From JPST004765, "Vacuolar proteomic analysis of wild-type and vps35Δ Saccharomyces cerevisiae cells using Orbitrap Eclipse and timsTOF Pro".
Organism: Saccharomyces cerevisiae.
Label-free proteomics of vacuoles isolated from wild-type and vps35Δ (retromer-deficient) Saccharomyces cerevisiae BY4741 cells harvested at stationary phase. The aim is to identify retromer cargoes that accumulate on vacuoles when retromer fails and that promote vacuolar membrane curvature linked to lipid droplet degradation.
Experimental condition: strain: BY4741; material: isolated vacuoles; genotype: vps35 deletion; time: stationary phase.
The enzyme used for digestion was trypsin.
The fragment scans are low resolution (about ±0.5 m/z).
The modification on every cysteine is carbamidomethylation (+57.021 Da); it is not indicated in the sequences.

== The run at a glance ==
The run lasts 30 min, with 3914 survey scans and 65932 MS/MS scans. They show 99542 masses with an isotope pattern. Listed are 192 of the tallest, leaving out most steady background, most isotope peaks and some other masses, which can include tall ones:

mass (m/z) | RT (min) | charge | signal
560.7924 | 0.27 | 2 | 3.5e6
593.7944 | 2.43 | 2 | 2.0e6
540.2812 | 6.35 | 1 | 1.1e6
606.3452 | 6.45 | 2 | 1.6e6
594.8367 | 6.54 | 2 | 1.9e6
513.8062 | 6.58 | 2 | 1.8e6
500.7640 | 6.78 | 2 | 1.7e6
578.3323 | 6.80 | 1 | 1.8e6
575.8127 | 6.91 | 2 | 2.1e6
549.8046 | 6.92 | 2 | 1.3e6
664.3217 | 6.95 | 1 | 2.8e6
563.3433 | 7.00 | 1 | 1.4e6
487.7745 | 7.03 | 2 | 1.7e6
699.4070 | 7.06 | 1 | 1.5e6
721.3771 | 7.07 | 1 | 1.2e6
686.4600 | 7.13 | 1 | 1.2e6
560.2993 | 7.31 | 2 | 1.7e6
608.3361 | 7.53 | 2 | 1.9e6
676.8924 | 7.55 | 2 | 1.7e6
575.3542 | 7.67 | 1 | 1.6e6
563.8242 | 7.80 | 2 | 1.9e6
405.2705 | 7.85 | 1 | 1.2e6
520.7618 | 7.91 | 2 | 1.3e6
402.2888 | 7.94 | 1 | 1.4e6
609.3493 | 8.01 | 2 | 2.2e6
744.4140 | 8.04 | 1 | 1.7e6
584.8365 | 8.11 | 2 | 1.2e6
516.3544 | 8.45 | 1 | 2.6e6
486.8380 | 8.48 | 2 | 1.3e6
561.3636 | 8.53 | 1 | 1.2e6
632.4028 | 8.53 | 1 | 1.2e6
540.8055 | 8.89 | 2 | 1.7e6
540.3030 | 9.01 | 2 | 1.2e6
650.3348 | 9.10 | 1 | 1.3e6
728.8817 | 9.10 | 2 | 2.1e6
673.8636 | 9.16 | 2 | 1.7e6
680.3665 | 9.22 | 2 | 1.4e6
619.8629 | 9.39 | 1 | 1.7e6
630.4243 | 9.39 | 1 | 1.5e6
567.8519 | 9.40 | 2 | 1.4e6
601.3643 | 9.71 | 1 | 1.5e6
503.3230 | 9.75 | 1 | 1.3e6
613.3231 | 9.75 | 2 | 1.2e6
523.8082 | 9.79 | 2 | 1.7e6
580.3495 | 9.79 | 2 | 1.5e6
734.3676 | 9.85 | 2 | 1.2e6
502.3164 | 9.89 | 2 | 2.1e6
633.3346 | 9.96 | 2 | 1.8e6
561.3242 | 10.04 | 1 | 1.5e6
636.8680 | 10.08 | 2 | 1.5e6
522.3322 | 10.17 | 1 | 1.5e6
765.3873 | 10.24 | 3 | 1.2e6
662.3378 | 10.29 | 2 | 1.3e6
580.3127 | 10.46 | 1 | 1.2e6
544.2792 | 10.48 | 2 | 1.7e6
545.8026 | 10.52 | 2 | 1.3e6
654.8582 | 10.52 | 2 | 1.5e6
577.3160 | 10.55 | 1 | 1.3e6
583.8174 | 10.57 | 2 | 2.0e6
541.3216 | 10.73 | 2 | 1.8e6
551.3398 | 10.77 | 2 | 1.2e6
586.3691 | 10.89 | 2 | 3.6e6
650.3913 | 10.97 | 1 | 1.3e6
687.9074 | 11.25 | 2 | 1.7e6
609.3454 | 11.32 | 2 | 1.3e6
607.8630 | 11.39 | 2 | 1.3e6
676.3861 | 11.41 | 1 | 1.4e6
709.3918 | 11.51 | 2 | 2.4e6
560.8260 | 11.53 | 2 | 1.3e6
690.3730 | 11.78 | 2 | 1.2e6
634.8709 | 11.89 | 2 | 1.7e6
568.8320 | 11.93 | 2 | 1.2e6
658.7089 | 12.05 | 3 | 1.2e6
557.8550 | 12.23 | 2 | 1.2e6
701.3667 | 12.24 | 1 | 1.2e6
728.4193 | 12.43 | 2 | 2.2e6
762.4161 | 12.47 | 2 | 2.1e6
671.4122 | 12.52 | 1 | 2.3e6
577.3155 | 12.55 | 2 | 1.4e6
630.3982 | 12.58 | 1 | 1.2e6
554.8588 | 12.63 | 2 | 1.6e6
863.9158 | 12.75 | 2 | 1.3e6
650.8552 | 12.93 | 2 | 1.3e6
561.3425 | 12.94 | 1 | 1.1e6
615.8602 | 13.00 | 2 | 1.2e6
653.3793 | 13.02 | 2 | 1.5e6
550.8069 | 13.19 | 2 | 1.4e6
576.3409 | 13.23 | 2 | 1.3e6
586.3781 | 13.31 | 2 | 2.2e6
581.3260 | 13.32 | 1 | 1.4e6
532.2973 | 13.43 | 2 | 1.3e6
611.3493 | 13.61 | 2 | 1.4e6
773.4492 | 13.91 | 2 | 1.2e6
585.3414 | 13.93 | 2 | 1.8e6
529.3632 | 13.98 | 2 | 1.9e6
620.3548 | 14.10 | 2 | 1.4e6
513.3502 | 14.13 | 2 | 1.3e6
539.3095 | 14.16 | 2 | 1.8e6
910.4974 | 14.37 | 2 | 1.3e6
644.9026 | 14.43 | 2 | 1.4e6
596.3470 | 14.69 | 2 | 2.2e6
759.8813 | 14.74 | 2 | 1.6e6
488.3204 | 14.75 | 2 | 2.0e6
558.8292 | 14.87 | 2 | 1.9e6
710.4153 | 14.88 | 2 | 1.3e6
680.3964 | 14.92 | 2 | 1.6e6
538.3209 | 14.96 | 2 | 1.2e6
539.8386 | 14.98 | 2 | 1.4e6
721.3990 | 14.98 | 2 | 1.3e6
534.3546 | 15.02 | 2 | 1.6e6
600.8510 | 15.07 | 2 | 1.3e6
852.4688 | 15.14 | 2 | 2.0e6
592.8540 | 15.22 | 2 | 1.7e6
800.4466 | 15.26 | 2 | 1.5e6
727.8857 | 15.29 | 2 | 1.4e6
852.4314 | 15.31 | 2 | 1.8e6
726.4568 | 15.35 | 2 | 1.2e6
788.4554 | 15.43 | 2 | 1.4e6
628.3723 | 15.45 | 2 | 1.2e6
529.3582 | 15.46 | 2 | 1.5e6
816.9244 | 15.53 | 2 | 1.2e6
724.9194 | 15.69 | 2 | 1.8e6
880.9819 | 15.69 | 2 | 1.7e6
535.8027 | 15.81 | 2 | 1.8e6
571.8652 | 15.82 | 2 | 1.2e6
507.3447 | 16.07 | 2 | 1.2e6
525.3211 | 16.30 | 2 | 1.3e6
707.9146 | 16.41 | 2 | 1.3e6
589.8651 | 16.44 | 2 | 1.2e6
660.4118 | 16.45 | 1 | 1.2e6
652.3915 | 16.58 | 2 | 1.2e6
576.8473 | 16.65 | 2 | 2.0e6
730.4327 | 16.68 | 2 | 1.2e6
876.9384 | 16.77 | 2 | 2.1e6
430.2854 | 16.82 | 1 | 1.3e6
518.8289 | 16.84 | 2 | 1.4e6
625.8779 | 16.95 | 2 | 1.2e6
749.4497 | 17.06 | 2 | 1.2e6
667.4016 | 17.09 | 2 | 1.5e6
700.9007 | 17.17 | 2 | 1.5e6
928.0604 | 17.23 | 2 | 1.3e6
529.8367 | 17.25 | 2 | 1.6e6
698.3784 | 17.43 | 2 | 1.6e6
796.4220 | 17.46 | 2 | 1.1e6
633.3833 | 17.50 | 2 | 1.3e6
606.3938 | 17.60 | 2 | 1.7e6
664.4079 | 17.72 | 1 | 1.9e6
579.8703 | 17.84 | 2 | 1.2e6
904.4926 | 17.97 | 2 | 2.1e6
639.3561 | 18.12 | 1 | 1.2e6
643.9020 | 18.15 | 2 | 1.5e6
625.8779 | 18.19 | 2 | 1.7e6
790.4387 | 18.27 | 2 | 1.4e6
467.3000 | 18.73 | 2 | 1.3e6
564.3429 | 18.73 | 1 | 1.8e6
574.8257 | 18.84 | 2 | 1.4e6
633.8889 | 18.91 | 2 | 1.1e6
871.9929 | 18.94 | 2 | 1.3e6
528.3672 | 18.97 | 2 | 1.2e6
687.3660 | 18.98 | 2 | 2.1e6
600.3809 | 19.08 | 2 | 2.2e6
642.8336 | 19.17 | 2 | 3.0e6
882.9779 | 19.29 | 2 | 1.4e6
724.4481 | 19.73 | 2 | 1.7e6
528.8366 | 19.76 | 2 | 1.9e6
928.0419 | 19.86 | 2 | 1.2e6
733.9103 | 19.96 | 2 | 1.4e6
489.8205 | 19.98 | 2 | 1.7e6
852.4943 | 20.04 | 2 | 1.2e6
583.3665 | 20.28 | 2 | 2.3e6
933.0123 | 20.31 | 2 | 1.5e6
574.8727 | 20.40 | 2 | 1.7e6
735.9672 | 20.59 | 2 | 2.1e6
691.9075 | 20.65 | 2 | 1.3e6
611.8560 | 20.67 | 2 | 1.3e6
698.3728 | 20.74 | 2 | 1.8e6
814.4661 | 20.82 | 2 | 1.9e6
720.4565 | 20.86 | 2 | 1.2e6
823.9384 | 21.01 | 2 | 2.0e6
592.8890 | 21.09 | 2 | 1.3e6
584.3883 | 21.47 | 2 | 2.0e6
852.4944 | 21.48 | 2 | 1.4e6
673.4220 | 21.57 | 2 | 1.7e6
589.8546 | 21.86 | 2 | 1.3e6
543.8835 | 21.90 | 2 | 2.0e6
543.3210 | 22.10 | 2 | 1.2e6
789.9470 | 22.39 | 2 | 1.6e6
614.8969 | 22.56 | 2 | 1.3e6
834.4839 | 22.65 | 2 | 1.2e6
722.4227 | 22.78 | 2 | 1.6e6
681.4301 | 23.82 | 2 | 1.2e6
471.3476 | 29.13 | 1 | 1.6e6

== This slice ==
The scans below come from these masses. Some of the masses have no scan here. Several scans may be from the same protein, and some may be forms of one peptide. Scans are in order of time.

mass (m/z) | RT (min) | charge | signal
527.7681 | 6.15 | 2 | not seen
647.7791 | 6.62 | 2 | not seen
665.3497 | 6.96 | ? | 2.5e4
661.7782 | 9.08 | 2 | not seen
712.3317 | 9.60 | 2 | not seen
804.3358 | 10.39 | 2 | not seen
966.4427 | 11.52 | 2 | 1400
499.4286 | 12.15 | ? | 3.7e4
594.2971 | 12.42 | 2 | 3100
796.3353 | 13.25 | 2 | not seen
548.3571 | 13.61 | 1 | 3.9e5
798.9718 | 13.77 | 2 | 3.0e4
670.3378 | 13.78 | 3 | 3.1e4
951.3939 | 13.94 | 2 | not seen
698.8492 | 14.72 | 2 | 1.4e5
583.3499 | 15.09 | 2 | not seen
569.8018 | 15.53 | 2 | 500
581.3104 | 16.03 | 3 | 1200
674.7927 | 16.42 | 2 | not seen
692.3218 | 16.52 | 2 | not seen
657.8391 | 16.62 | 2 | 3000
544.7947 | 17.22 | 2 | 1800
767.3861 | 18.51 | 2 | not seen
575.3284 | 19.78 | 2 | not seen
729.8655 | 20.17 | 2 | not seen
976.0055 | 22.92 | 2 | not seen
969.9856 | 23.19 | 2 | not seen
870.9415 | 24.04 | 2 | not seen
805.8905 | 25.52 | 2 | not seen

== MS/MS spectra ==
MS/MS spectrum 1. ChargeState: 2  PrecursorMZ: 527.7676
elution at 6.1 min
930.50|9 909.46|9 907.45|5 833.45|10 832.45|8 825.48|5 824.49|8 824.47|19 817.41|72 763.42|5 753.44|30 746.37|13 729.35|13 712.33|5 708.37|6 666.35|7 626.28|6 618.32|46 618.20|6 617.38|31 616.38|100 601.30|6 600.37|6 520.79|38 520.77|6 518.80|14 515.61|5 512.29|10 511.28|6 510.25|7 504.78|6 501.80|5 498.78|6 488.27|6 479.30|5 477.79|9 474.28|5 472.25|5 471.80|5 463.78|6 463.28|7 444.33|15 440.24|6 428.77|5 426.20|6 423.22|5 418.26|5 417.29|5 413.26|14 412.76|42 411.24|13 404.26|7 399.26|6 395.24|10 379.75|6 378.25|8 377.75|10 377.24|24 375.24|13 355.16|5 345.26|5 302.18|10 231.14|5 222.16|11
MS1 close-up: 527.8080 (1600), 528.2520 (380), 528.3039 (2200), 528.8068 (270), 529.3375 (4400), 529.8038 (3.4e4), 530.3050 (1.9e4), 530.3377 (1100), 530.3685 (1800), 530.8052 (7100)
Matched peaks:
ion	m/z
b2	231.14
b3	302.18
y3	345.26
y7++	377.24
a4	411.24
y8++	412.76
y4	444.33
parent-H2O++	518.80
y6	616.38
y6 13C	617.38
y7	753.44
y8	824.47
Putative IDs:
1) TEAHGDVVAR (99%)

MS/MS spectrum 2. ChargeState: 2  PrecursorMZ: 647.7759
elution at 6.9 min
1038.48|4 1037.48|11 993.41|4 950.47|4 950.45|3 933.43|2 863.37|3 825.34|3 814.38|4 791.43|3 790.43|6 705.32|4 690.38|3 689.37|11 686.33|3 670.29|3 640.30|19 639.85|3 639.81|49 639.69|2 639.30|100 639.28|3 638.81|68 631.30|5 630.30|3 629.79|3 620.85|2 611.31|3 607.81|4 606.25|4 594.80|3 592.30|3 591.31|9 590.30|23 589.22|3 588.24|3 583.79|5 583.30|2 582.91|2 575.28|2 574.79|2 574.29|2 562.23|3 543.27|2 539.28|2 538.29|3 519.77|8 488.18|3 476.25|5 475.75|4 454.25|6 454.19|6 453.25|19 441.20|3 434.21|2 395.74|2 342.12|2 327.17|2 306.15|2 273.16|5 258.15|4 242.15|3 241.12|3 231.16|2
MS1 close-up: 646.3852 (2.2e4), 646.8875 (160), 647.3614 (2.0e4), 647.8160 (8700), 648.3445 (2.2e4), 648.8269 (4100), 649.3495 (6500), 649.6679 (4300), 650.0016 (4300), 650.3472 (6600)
Matched peaks:
ion	m/z
b2-NH3	241.12
b2	258.15
y2-NH3	273.16
b3-H2O	327.17
y3	453.25
y3 13C	454.19
b4-NH3	488.18
b5-H2O	588.24
y4	590.30
y4 13C	591.31
b5	606.25
parent-H2O++	638.81
y5	689.37
y5 13C	690.38
b6	705.32
y6	790.43
y6 13C	791.43
a7	814.38
b7-NH3	825.34
y7-NH3	933.43
y7	950.47
y8	1037.48
y8 13C	1038.48
Putative IDs:
1) QESCTVHYDR (99%)

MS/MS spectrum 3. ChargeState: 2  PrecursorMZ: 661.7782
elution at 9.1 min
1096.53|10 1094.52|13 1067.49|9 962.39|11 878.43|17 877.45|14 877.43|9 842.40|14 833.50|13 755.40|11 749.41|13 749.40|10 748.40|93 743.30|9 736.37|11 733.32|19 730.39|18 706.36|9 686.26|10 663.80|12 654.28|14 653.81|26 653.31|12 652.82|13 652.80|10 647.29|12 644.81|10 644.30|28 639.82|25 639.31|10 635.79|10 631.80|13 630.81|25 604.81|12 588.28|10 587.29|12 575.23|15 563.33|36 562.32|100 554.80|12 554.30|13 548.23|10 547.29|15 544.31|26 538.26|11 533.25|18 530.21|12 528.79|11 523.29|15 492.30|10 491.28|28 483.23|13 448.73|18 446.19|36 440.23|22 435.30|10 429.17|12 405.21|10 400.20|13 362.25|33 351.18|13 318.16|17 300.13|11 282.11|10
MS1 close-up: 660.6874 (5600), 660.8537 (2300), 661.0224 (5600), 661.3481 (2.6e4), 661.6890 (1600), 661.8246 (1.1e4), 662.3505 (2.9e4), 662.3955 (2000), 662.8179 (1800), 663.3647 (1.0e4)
Matched peaks:
ion	m/z
b3-NH3	300.13
y3	362.25
b4-NH3	429.17
b4	446.19
y4	491.28
y4 13C	492.30
y5-H2O	544.31
y5	562.32
y5 13C	563.33
b5	575.23
parent-H2O++	652.82
y6-H2O	730.39
b6-H2O	743.30
y6	748.40
y6 13C	749.40
y7	877.45
Putative IDs:
1) DNSEEWAESQK (99%)

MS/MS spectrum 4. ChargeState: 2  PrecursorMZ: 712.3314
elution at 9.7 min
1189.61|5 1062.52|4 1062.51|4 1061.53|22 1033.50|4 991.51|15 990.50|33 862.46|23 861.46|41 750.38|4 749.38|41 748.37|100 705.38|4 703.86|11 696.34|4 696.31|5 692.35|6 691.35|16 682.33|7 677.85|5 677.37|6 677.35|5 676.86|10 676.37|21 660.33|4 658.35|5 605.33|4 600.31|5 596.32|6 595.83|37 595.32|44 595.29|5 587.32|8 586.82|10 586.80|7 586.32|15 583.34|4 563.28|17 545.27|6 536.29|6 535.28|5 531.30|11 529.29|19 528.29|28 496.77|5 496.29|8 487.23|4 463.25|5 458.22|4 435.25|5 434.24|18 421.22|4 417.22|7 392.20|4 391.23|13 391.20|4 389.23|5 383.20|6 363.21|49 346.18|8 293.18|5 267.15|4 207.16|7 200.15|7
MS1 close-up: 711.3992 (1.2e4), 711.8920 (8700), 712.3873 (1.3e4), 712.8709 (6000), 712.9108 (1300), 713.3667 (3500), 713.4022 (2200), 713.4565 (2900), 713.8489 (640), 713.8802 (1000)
Matched peaks:
ion	m/z
a2	207.16
b3-NH3	346.18
b3	363.21
y3	391.23
y3 13C	392.20
b4-NH3	417.22
b4	434.24
b4 13C	435.25
y4	528.29
y9++	531.30
a5	535.28
b5-H2O	545.27
b5	563.28
y10-H2O++	586.32
y10++	595.32
b6-H2O	658.35
b6	676.37
y11++	676.86
y5	691.35
y5 13C	692.35
a7	705.38
y6	748.37
y6 13C	749.38
y7	861.46
y7 13C	862.46
y8	990.50
y8 13C	991.51
b9	1033.50
y9	1061.53
y9 13C	1062.51
y10	1189.61
Putative IDs:
1) AYQAELGYHESR (99%)

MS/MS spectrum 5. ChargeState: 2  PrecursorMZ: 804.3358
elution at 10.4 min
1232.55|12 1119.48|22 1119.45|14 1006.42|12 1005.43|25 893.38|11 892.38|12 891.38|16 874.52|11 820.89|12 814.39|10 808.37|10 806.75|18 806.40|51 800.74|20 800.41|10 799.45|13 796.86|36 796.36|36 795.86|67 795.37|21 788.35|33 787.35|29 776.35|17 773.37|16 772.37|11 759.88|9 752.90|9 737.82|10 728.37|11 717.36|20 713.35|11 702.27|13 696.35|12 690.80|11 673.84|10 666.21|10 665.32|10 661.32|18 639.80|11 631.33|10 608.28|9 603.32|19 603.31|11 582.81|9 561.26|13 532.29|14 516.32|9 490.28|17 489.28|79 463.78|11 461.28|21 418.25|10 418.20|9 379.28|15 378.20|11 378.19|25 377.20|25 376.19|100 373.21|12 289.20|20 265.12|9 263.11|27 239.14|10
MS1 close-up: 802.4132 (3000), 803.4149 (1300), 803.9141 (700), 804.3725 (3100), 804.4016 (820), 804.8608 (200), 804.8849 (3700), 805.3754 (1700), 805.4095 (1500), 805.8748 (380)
Matched peaks:
ion	m/z
b2	263.11
y2	289.20
b3	376.19
b3 13C	377.20
y3	418.25
a4	461.28
b4	489.28
b4 13C	490.28
y4	532.29
b5	603.32
y5	661.32
b6	717.36
y6	776.35
parent-H2O++	795.37
b7-H2O	814.39
y7	891.38
y8	1005.43
y8 13C	1006.42
y9	1119.48
y10	1232.55
Putative IDs:
1) M[Oxidation]DLLNNDDENENR (99%)

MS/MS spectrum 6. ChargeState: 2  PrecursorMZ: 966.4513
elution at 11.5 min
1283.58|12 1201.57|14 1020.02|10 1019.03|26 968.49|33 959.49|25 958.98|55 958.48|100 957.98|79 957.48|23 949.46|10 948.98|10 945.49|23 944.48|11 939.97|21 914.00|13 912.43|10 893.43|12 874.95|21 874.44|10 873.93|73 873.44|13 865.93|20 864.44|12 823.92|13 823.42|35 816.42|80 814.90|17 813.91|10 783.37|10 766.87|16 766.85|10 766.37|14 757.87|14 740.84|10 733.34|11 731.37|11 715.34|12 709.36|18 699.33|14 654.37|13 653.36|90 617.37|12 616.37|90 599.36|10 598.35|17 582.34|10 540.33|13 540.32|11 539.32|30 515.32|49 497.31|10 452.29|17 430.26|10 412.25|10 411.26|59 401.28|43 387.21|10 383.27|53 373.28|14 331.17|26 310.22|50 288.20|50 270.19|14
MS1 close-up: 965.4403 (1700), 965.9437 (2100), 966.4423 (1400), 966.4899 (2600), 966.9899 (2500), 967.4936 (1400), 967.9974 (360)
Matched peaks:
ion	m/z
b3-H2O	270.19
b3	288.20
y2	310.22
a4	373.28
b4-H2O	383.27
b4	401.28
y3	411.26
y3 13C	412.25
b5-H2O	497.31
b5	515.32
y4	539.32
y4 13C	540.32
b6-H2O	598.35
b6	616.37
b6 13C	617.37
y5	653.36
y5 13C	654.37
y11++	709.36
b7	731.37
y12++	766.37
y6	816.42
y14++	873.44
y7	944.48
parent-H2O++	957.48
y9	1201.57
Putative IDs:
1) SVTLNTDQEQYNQTYK (99%)

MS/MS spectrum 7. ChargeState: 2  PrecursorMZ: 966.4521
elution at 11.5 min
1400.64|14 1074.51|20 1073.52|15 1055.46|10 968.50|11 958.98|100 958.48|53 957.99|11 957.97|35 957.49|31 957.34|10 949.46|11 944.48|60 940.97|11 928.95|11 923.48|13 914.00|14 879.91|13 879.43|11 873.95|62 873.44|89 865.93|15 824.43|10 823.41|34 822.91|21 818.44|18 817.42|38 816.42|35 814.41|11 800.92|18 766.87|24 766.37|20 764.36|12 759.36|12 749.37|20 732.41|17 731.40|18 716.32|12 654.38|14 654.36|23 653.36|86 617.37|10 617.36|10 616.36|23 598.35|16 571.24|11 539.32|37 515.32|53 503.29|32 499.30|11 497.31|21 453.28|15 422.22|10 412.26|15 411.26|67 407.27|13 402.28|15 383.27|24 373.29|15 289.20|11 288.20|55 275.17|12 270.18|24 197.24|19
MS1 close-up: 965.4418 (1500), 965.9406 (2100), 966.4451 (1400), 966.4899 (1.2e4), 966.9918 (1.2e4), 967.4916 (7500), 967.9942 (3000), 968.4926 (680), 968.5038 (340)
Same precursor as scan 6 and at about the same time. The peaks in common include that scan's b7, y3, y4, y5, y6, y7, y12++ and y14++.
Matched peaks:
ion	m/z
b3-H2O	270.18
b3	288.20
a4	373.29
b4-H2O	383.27
y3	411.26
y3 13C	412.26
b5-H2O	497.31
b5	515.32
y4	539.32
b6-H2O	598.35
b6	616.36
b6 13C	617.36
y5	653.36
y5 13C	654.36
b7	731.40
y12++	766.37
y6	816.42
y13++	822.91
y14++	873.44
y7	944.48
parent-H2O++	957.49
y8	1073.52
y11-NH3	1400.64
Putative IDs:
1) SVTLNTDQEQYNQTYK (99%)

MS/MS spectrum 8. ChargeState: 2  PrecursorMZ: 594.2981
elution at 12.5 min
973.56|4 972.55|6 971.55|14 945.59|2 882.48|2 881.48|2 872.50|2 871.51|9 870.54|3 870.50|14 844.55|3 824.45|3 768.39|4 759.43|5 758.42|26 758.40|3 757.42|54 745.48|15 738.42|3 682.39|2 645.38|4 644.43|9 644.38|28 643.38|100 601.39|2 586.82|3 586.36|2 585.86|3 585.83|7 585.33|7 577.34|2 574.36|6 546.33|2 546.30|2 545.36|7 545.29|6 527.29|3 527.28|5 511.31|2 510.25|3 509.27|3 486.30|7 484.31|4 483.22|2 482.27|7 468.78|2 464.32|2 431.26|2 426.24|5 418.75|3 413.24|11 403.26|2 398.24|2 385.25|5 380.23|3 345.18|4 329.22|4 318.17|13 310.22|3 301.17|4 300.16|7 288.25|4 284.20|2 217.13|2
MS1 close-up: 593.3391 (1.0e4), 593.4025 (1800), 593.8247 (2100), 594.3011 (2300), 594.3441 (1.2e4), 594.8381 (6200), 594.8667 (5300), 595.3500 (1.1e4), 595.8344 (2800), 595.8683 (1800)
Matched peaks:
ion	m/z
b2	217.13
y2	288.25
b3-H2O	300.16
b3	318.17
a4	403.26
b4-H2O	413.24
b4	431.26
b5-H2O	527.28
b5	545.36
y4	546.30
y5	643.38
y5 13C	644.38
y6	757.42
y6 13C	758.40
y7	870.50
y8	971.55
y8 13C	972.55
Putative IDs:
1) SETLNPEEIR (99%)

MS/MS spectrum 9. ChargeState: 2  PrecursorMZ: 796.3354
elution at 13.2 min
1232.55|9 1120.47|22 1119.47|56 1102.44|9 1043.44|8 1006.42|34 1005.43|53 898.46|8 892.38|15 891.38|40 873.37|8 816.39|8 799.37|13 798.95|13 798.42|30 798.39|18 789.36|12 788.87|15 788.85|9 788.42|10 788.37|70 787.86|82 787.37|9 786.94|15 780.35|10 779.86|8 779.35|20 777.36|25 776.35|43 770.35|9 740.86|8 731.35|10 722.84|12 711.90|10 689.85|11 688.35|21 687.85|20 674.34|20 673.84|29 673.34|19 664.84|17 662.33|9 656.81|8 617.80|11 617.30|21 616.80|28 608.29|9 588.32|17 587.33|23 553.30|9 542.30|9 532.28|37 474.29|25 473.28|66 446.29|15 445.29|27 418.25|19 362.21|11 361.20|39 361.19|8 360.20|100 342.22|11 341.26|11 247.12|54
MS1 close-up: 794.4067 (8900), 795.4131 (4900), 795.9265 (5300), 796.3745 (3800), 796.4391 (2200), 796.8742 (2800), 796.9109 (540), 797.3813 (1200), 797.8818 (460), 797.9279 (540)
Against scan 5, the neutral mass is about 16.00 Da lighter. The peaks in common include that scan's y3, y4, y6, y7, y8, y9 and y10. Shifted by that mass: scan 5's b2 to 247.12, b3 to 360.20, b4 to 473.28, b5 to 587.33.
Matched peaks:
ion	m/z
b2	247.12
b3-H2O	342.22
b3	360.20
b3 13C	361.19
y3	418.25
a4	445.29
b4	473.28
b4 13C	474.29
y4	532.28
b5	587.33
y10++	616.80
y11++ or a6	673.34
y6	776.35
y6 13C	777.36
parent-H2O++	787.37
b7-H2O	798.42
b7	816.39
y7-H2O	873.37
y7	891.38
y7 13C	892.38
y8	1005.43
y8 13C	1006.42
b9-NH3	1043.44
y9-NH3	1102.44
y9	1119.47
y9 13C	1120.47
y10	1232.55
Putative IDs:
1) MDLLNNDDENENR (99%)

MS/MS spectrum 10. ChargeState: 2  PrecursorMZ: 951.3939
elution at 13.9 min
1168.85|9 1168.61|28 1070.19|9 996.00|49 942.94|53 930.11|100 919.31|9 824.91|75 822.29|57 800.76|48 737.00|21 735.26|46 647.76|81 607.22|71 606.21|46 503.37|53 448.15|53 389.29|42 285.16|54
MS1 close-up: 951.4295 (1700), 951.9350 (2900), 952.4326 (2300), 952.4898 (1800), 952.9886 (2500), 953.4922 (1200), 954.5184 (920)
Matched peaks:
ion	m/z
y3	389.29
b6	606.21
b7	735.26
b8	822.29
Putative IDs:
1) ASGCDDESGDNEYITLR (35%)

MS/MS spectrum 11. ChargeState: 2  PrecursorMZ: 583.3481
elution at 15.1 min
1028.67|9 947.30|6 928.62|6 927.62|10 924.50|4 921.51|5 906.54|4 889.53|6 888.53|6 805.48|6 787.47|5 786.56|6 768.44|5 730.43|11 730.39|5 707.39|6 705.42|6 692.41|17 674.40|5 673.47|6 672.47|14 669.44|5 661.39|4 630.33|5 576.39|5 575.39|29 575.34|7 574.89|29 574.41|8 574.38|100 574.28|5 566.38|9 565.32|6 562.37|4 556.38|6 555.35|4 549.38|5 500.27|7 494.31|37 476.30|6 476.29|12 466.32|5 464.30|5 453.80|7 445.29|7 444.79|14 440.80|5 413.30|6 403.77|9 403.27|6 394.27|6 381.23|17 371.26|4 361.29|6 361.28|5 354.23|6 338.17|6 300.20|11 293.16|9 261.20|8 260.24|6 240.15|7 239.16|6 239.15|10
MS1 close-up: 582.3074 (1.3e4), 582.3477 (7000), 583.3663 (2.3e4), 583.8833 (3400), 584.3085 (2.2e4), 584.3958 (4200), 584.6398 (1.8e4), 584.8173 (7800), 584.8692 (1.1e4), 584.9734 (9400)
Matched peaks:
ion	m/z
b2	239.15
y2	260.24
b3-NH3	293.16
y3	361.29
b4	381.23
y9++	464.30
a5	466.32
b5-H2O	476.29
b5	494.31
parent-H2O++	574.38
y5	575.39
y5 13C	576.39
y6	672.47
y6 13C	673.47
b7	692.41
b8	805.48
b9-H2O	888.53
b9	906.54
y9	927.62
y9 13C	928.62
y10	1028.67
Putative IDs:
1) HTAAIPTLTIK (99%)

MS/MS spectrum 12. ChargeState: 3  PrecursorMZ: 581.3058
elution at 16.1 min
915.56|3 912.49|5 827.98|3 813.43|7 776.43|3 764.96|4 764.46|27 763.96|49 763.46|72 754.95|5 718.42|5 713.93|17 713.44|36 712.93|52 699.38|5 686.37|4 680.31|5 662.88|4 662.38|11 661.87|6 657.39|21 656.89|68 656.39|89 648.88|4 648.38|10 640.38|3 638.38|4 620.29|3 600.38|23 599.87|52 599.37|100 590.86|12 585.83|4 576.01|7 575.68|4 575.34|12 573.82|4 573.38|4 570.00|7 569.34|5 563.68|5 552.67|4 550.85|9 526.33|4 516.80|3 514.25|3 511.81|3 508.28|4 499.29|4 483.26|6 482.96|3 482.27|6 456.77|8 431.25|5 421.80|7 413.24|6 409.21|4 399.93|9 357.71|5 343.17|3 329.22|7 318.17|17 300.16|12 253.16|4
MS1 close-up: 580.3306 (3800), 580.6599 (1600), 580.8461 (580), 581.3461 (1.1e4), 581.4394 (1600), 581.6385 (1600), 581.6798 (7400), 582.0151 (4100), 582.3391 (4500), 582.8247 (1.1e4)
Matched peaks:
ion	m/z
b3-H2O	300.16
b3	318.17
y10+++	399.93
y7++	421.80
b4	431.25
y9++	550.85
y5	573.38
parent-H2O+++	575.34
y10++	599.37
y11++	656.39
b12++	699.38
y12++	712.93
y13++	763.46
y14++	827.98
Putative IDs:
1) SETLNPEEIRVEGLR (99%)

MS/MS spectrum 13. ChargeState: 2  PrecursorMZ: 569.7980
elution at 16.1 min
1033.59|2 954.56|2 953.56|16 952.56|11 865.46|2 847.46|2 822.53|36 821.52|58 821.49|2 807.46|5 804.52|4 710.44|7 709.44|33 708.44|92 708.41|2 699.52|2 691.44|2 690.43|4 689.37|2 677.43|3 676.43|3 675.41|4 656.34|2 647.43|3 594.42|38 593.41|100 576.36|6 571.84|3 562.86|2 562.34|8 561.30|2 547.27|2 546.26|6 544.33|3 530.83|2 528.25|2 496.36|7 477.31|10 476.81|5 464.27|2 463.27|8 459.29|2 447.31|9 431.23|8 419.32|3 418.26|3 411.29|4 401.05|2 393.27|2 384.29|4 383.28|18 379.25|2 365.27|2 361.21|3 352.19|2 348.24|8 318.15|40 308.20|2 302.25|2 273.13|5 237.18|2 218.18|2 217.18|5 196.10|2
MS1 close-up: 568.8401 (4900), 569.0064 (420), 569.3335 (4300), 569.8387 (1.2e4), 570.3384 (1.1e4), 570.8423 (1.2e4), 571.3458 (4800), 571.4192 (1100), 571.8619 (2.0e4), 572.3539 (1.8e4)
Matched peaks:
ion	m/z
b3	318.15
y3-H2O	365.27
y3	383.28
y3 13C	384.29
y7++	411.29
b4	431.23
b8++	447.31
y8++	476.81
y4	496.36
b5-H2O	528.25
b5	546.26
b5 13C	547.27
y5-NH3	576.36
y5	593.41
y5 13C	594.42
y6-H2O	690.43
y6	708.44
y6 13C	709.44
y7-NH3	804.52
y7	821.52
y7 13C	822.53
a8	865.46
y8	952.56
Putative IDs:
1) DAMIDPLHVK (99%)

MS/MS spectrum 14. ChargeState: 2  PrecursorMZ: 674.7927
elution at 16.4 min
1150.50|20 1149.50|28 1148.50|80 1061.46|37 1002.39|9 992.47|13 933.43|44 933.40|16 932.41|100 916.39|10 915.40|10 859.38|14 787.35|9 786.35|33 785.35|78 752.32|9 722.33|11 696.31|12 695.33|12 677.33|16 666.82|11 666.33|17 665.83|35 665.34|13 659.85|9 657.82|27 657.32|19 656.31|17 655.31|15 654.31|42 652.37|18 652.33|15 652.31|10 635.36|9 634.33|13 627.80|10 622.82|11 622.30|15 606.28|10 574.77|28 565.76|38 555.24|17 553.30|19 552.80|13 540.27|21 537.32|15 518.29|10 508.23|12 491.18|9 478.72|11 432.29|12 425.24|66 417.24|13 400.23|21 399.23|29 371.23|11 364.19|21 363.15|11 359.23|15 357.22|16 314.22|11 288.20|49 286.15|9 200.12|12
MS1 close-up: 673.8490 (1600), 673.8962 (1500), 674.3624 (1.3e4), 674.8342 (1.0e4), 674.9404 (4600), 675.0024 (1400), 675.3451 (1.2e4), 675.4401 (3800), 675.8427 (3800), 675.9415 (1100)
Matched peaks:
ion	m/z
b3	288.20
b4-H2O	399.23
b4	417.24
y3	425.24
y4	540.27
y9-H2O++	565.76
y9++	574.77
y5	654.31
y5 13C	655.31
parent-H2O++	665.83
b6-H2O	677.33
b6	695.33
y6	785.35
y6 13C	786.35
y7-NH3	915.40
y7	932.41
y7 13C	933.40
y8	1061.46
y9	1148.50
y9 13C	1149.50
Putative IDs:
1) SLSEFMNDYDK (90%)

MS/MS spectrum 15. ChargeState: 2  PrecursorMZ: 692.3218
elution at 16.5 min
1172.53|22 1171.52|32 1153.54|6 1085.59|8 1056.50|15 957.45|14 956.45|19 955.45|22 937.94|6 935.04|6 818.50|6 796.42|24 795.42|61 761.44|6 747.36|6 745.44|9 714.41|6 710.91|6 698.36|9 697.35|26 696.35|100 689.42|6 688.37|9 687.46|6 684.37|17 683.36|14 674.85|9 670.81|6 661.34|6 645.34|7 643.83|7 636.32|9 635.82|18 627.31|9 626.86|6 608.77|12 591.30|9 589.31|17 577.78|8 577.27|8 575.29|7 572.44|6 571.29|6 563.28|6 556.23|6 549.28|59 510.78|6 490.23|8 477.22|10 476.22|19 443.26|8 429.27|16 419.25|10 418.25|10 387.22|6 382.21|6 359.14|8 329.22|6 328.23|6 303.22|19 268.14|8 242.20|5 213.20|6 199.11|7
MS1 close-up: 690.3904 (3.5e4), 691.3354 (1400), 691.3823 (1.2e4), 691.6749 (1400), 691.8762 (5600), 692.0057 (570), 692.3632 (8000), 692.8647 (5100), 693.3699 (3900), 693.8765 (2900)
Matched peaks:
ion	m/z
b2	213.20
y2	303.22
b3	328.23
y3	418.25
b4	429.27
y4	549.28
b5-H2O	571.29
y9-H2O++	577.27
b5	589.31
y10++	635.82
parent-H2O++	683.36
b6	688.37
y5	696.35
y5 13C	697.35
y6	795.42
y6 13C	796.42
y7	955.45
y8	1056.50
y9-H2O	1153.54
y9	1171.52
y9 13C	1172.53
Putative IDs:
1) LVDTCVFMDQR (99%)

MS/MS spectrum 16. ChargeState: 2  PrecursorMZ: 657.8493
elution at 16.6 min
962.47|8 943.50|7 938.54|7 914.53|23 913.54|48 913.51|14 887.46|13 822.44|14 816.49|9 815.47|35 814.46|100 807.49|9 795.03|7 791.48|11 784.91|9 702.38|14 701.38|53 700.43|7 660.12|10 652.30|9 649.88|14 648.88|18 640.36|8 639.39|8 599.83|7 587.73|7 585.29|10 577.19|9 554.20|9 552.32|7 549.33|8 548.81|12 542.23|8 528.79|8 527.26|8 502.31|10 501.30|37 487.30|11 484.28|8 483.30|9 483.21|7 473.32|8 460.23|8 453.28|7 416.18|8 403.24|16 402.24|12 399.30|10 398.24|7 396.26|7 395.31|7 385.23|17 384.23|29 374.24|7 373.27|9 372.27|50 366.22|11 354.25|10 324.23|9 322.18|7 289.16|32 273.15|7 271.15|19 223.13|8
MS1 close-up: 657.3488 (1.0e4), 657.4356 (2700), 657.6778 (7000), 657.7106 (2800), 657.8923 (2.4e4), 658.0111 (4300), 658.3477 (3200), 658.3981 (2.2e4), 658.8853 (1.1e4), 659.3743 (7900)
Matched peaks:
ion	m/z
b3-H2O	271.15
b3	289.16
y4-H2O	354.25
y4	372.27
y4 13C	373.27
b4-H2O	384.23
b4	402.24
a5	473.32
b5-H2O	483.30
y5	487.30
b5	501.30
b5 13C	502.31
parent-H2O++	648.88
y7	701.38
y7 13C	702.38
y8	814.46
y8 13C	815.47
y9	913.54
y9 13C	914.53
b9	943.50
Putative IDs:
1) SNSLVIDVDPAGK (99%)

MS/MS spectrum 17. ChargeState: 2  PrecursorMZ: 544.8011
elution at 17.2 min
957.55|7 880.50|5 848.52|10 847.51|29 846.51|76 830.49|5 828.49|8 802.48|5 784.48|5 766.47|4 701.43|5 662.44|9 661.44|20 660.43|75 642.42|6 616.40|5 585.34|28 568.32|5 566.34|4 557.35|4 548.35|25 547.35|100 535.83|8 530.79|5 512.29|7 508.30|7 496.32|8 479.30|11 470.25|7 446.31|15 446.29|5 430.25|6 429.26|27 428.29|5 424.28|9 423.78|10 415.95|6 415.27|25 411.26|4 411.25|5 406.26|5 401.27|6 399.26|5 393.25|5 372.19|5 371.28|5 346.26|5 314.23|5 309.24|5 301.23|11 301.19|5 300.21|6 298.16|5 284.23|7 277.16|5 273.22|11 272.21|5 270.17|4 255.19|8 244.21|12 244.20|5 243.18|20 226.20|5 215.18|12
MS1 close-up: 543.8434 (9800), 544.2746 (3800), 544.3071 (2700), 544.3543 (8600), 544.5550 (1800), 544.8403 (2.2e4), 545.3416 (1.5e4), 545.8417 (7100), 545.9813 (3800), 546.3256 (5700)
Matched peaks:
ion	m/z
a2	215.18
b2	243.18
y2	244.21
a3	401.27
b3-H2O	411.25
y7++	423.78
y4-H2O	428.29
b3	429.26
b3 13C	430.25
y4	446.31
y8-H2O++	479.30
parent-H2O++	535.83
y5	547.35
y5 13C	548.35
y6-H2O	642.42
y6	660.43
y6 13C	661.44
y7-H2O	828.49
y7	846.51
y7 13C	847.51
y8-H2O	957.55
Putative IDs:
1) LEWLTTTPK (99%)

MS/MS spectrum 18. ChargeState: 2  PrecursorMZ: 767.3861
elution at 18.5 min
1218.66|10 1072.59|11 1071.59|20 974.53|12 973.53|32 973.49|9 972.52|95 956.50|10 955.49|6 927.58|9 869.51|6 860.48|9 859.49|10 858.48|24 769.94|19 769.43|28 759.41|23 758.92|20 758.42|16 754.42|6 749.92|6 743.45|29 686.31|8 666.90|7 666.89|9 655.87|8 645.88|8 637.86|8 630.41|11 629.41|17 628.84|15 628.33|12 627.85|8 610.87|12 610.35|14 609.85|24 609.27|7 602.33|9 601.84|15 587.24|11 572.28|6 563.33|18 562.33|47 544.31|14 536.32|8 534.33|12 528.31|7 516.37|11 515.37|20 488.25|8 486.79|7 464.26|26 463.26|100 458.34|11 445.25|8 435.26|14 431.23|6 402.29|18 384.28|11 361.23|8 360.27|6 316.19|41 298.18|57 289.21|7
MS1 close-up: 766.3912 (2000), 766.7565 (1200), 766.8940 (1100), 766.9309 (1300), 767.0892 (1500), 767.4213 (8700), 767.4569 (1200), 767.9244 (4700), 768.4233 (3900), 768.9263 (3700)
Matched peaks:
ion	m/z
y2	289.21
b3-H2O	298.18
b3	316.19
y3-H2O	384.28
y3	402.29
a4	435.26
b4-H2O	445.25
b4	463.26
b4 13C	464.26
y8++	486.79
y4	515.37
a5	534.33
y9++	536.32
b5-H2O	544.31
b5	562.33
b5 13C	563.33
y10++	609.85
y5	629.41
y6	743.45
parent-H2O++	758.42
y7	858.48
y7 13C	859.49
y8-NH3	955.49
y8	972.52
y8 13C	973.49
y9	1071.59
y9 13C	1072.59
y10	1218.66
Putative IDs:
1) DSIFVNDNNLLNR (99%)

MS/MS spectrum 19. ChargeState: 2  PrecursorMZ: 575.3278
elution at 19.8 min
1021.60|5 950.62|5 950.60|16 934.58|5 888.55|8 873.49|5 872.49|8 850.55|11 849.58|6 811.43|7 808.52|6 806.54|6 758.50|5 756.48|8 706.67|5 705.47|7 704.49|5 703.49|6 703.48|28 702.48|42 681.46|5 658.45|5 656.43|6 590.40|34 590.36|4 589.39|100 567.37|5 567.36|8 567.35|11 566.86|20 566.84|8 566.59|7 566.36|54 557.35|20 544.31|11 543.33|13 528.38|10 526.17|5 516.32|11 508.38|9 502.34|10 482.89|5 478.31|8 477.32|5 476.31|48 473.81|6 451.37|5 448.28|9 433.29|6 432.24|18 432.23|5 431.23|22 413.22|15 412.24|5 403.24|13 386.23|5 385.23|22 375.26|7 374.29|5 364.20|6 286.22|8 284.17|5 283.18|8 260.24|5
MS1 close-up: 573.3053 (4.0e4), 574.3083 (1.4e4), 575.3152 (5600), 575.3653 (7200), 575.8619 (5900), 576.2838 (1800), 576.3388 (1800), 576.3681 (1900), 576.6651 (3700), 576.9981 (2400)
Matched peaks:
ion	m/z
y2	260.24
b3-H2O	283.18
y3	375.26
b4-NH3	431.23
b4-NH3 13C	432.23
b4	448.28
y4	476.31
y4 13C	477.32
b5-H2O	543.33
parent-H2O++	566.36
y5	589.39
y5 13C	590.36
b6-H2O	656.43
y6	702.48
b7-NH3	758.50
y7	849.58
b8-H2O	872.49
y8	950.60
y9	1021.60
Putative IDs:
1) QATFLLTDIK (99%)

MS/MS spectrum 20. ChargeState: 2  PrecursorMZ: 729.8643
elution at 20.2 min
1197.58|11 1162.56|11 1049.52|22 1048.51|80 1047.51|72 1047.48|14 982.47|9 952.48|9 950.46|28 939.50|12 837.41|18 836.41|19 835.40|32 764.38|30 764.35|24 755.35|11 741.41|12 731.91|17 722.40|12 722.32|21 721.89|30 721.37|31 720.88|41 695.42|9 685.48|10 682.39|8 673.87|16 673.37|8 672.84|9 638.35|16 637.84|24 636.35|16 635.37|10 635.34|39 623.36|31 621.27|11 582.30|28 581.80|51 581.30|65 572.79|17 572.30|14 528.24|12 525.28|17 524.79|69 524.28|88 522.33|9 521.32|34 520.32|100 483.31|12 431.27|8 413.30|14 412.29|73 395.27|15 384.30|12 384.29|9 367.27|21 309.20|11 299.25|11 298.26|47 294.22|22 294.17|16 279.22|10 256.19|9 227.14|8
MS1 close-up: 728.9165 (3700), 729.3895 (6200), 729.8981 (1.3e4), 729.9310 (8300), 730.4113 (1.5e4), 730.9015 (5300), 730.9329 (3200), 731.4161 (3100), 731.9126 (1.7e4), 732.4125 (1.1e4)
Matched peaks:
ion	m/z
y2	294.22
b3	298.26
a4	384.30
b4-NH3	395.27
b4	412.29
b4 13C	413.30
y4	520.32
y4 13C	521.32
y8++	524.28
y9++	581.30
y5	635.34
y10++	637.84
y11++	673.37
b6	695.42
parent-H2O++	720.88
y6	764.38
b8	939.50
y7	950.46
y8	1047.51
Putative IDs:
1) LAINPWEDPEFK (99%)

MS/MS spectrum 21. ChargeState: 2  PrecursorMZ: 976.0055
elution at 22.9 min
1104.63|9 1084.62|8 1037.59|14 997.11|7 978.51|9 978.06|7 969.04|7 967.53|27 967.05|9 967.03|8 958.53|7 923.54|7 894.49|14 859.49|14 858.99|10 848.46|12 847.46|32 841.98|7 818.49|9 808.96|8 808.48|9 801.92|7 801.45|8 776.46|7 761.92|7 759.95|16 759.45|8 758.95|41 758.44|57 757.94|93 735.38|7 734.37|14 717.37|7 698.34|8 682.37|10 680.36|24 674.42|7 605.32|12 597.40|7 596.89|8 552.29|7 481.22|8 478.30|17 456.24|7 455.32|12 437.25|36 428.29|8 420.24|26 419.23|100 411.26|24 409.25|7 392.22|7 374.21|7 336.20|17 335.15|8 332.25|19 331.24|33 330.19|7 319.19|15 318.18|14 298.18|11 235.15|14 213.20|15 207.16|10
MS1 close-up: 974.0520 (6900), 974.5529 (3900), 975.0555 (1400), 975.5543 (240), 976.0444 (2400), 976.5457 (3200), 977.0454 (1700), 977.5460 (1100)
Matched peaks:
ion	m/z
a2	207.16
b2	235.15
b3-H2O	318.18
b3-NH3	319.19
y3	331.24
b3	336.20
a4	409.25
b4-H2O	419.23
b4-H2O 13C	420.24
b4	437.25
y4	478.30
b6	605.32
y6	680.36
b7-NH3	717.37
b7	734.37
b7 13C	735.38
y14++	757.94
y7-NH3	776.46
y15++	808.48
b8	847.46
b8 13C	848.46
y16++	858.99
y8	894.49
y17-H2O++	923.54
parent-H2O++	967.05
y10	1104.63
Putative IDs:
1) SFTTPAELPITISDFPSK (99%)

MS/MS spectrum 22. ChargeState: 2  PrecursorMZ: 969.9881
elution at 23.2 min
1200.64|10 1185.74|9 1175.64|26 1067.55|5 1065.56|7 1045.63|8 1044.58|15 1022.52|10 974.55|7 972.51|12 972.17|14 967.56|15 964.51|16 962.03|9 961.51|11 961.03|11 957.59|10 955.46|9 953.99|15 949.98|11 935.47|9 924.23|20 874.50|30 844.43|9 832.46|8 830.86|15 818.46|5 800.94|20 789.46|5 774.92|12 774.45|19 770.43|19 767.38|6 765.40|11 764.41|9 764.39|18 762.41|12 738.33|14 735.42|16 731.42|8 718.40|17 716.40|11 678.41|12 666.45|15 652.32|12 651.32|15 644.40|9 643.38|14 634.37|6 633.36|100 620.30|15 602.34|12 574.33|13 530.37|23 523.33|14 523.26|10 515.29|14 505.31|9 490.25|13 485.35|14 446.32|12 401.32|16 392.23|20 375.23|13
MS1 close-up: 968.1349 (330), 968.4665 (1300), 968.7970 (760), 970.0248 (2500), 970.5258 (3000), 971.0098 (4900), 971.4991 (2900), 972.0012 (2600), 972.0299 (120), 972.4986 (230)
Matched peaks:
ion	m/z
b3	392.23
y3	401.32
b4	505.31
y4	530.37
b5	633.36
b5 13C	634.37
y5	644.40
b6	764.39
y13++	774.45
y7	874.50
b8-NH3	935.47
parent-H2O++	961.03
y9	1044.58
y9 13C	1045.63
b9	1065.56
y10	1175.64
Putative IDs:
1) IYDLQMMGITENELIR (99%)

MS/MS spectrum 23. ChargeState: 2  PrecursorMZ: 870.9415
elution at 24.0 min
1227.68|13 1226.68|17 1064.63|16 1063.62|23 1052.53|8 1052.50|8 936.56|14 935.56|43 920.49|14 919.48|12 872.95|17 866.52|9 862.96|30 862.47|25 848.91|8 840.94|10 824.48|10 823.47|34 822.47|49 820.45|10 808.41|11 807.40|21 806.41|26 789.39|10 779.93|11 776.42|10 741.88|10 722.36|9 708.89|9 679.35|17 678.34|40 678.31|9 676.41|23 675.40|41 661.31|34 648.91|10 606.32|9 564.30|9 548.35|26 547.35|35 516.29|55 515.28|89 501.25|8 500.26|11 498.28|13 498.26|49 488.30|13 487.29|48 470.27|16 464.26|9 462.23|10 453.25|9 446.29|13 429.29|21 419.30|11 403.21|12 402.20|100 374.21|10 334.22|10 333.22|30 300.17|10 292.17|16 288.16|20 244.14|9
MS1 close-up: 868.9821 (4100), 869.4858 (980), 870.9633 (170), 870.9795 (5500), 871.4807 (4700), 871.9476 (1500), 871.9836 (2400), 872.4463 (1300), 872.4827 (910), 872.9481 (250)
Matched peaks:
ion	m/z
b3	288.16
y3	333.22
a4	374.21
b4	402.20
b4 13C	403.21
y4-NH3	429.29
y4	446.29
a5	487.29
b5-NH3	498.26
b5	515.28
y5	547.35
b6-NH3	661.31
y6	675.40
y6 13C	676.41
b6	678.34
b6 13C	679.35
b7-NH3	789.39
b7	806.41
y14++	820.45
y7	822.47
y7 13C	823.47
b8	919.48
y8	935.56
y8 13C	936.56
y9	1063.62
y9 13C	1064.63
y10	1226.68
y10 13C	1227.68
Putative IDs:
1) TGENIYQIFQTLGEK (99%)

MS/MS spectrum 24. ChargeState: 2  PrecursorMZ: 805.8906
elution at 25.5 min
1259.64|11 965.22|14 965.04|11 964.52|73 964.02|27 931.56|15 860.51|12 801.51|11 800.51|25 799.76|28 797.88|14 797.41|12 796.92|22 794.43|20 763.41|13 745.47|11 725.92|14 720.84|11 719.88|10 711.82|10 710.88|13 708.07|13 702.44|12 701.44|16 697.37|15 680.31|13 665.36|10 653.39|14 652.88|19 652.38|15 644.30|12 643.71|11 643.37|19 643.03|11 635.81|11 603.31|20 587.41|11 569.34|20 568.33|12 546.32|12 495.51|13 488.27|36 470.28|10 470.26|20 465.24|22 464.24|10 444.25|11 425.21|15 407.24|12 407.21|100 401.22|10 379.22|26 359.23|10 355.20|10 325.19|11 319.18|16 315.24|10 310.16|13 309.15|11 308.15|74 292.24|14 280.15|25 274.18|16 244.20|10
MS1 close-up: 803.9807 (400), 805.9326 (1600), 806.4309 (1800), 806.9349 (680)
Matched peaks:
ion	m/z
a2	280.15
b2	308.15
a3	379.22
y3	401.22
b3	407.21
b4	464.24
y4-H2O	569.34
y4	587.41
y11++ or a6	652.38
b6	680.31
y5	701.44
y12++	725.92
parent-H2O++	796.92
y6	800.51
y6 13C	801.51
y7	931.56
Putative IDs:
1) CFVGSEMVNWLIR (99%)

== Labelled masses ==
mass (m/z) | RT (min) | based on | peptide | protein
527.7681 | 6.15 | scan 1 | TEAHGDVVAR | KRE33
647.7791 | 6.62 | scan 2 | QESCTVHYDR | IML1
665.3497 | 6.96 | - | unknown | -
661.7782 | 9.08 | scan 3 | DNSEEWAESQK | KRE33
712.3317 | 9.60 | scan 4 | AYQAELGYHESR | IML1
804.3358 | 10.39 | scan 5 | M[Oxidation]DLLNNDDENENR | YPT53
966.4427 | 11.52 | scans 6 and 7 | SVTLNTDQEQYNQTYK | IML1
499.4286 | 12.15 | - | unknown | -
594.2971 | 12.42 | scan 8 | SETLNPEEIR | IML1
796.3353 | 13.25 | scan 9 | MDLLNNDDENENR | YPT53
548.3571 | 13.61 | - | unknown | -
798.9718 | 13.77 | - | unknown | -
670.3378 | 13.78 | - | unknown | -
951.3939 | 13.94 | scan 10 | ASGCDDESGDNEYITLR (only a guess) | MCD1, if the peptide is right
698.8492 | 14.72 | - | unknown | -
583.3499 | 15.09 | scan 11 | HTAAIPTLTIK | YPT53
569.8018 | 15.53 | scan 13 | DAMIDPLHVK | IML1
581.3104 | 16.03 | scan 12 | SETLNPEEIRVEGLR | IML1
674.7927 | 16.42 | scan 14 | SLSEFMNDYDK | IML1
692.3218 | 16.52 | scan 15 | LVDTCVFMDQR | IML1
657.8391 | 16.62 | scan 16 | SNSLVIDVDPAGK | IML1
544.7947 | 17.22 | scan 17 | LEWLTTTPK | IML1
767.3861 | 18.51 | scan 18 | DSIFVNDNNLLNR | IML1
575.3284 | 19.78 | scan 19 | QATFLLTDIK | MCD1
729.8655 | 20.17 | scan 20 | LAINPWEDPEFK | IML1
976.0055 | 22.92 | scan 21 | SFTTPAELPITISDFPSK | IML1
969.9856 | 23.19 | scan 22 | IYDLQMMGITENELIR | IML1
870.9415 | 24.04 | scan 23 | TGENIYQIFQTLGEK | YPT53
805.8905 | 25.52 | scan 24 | CFVGSEMVNWLIR | IML1

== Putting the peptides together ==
- Scans 1 and 3: 2 peptides of RNA cytidine acetyltransferase (KRE33, P53914). These scans cover residues 174-183 and 999-1009 of its 1056 residues.
- Scans 2, 4, 6, 7, 8, 12, 13, 14, 15, 16, 17, 18, 20, 21, 22 and 24: 15 peptides of Vacuolar membrane-associated protein IML1 (IML1, P47170). These scans cover residues 101-112, 228-238, 522-537, 552-562, 888-905, 918-933, 1039-1048, 1100-1114, 1172-1184, 1217-1229, 1344-1356, 1360-1369, 1381-1389 and 1434-1445 of its 1584 residues.
- Scans 5, 9, 11 and 23: 3 peptides of GTP-binding protein YPT53 (YPT53, P36019). These scans cover residues 4-14, 127-139 and 164-178 of its 220 residues.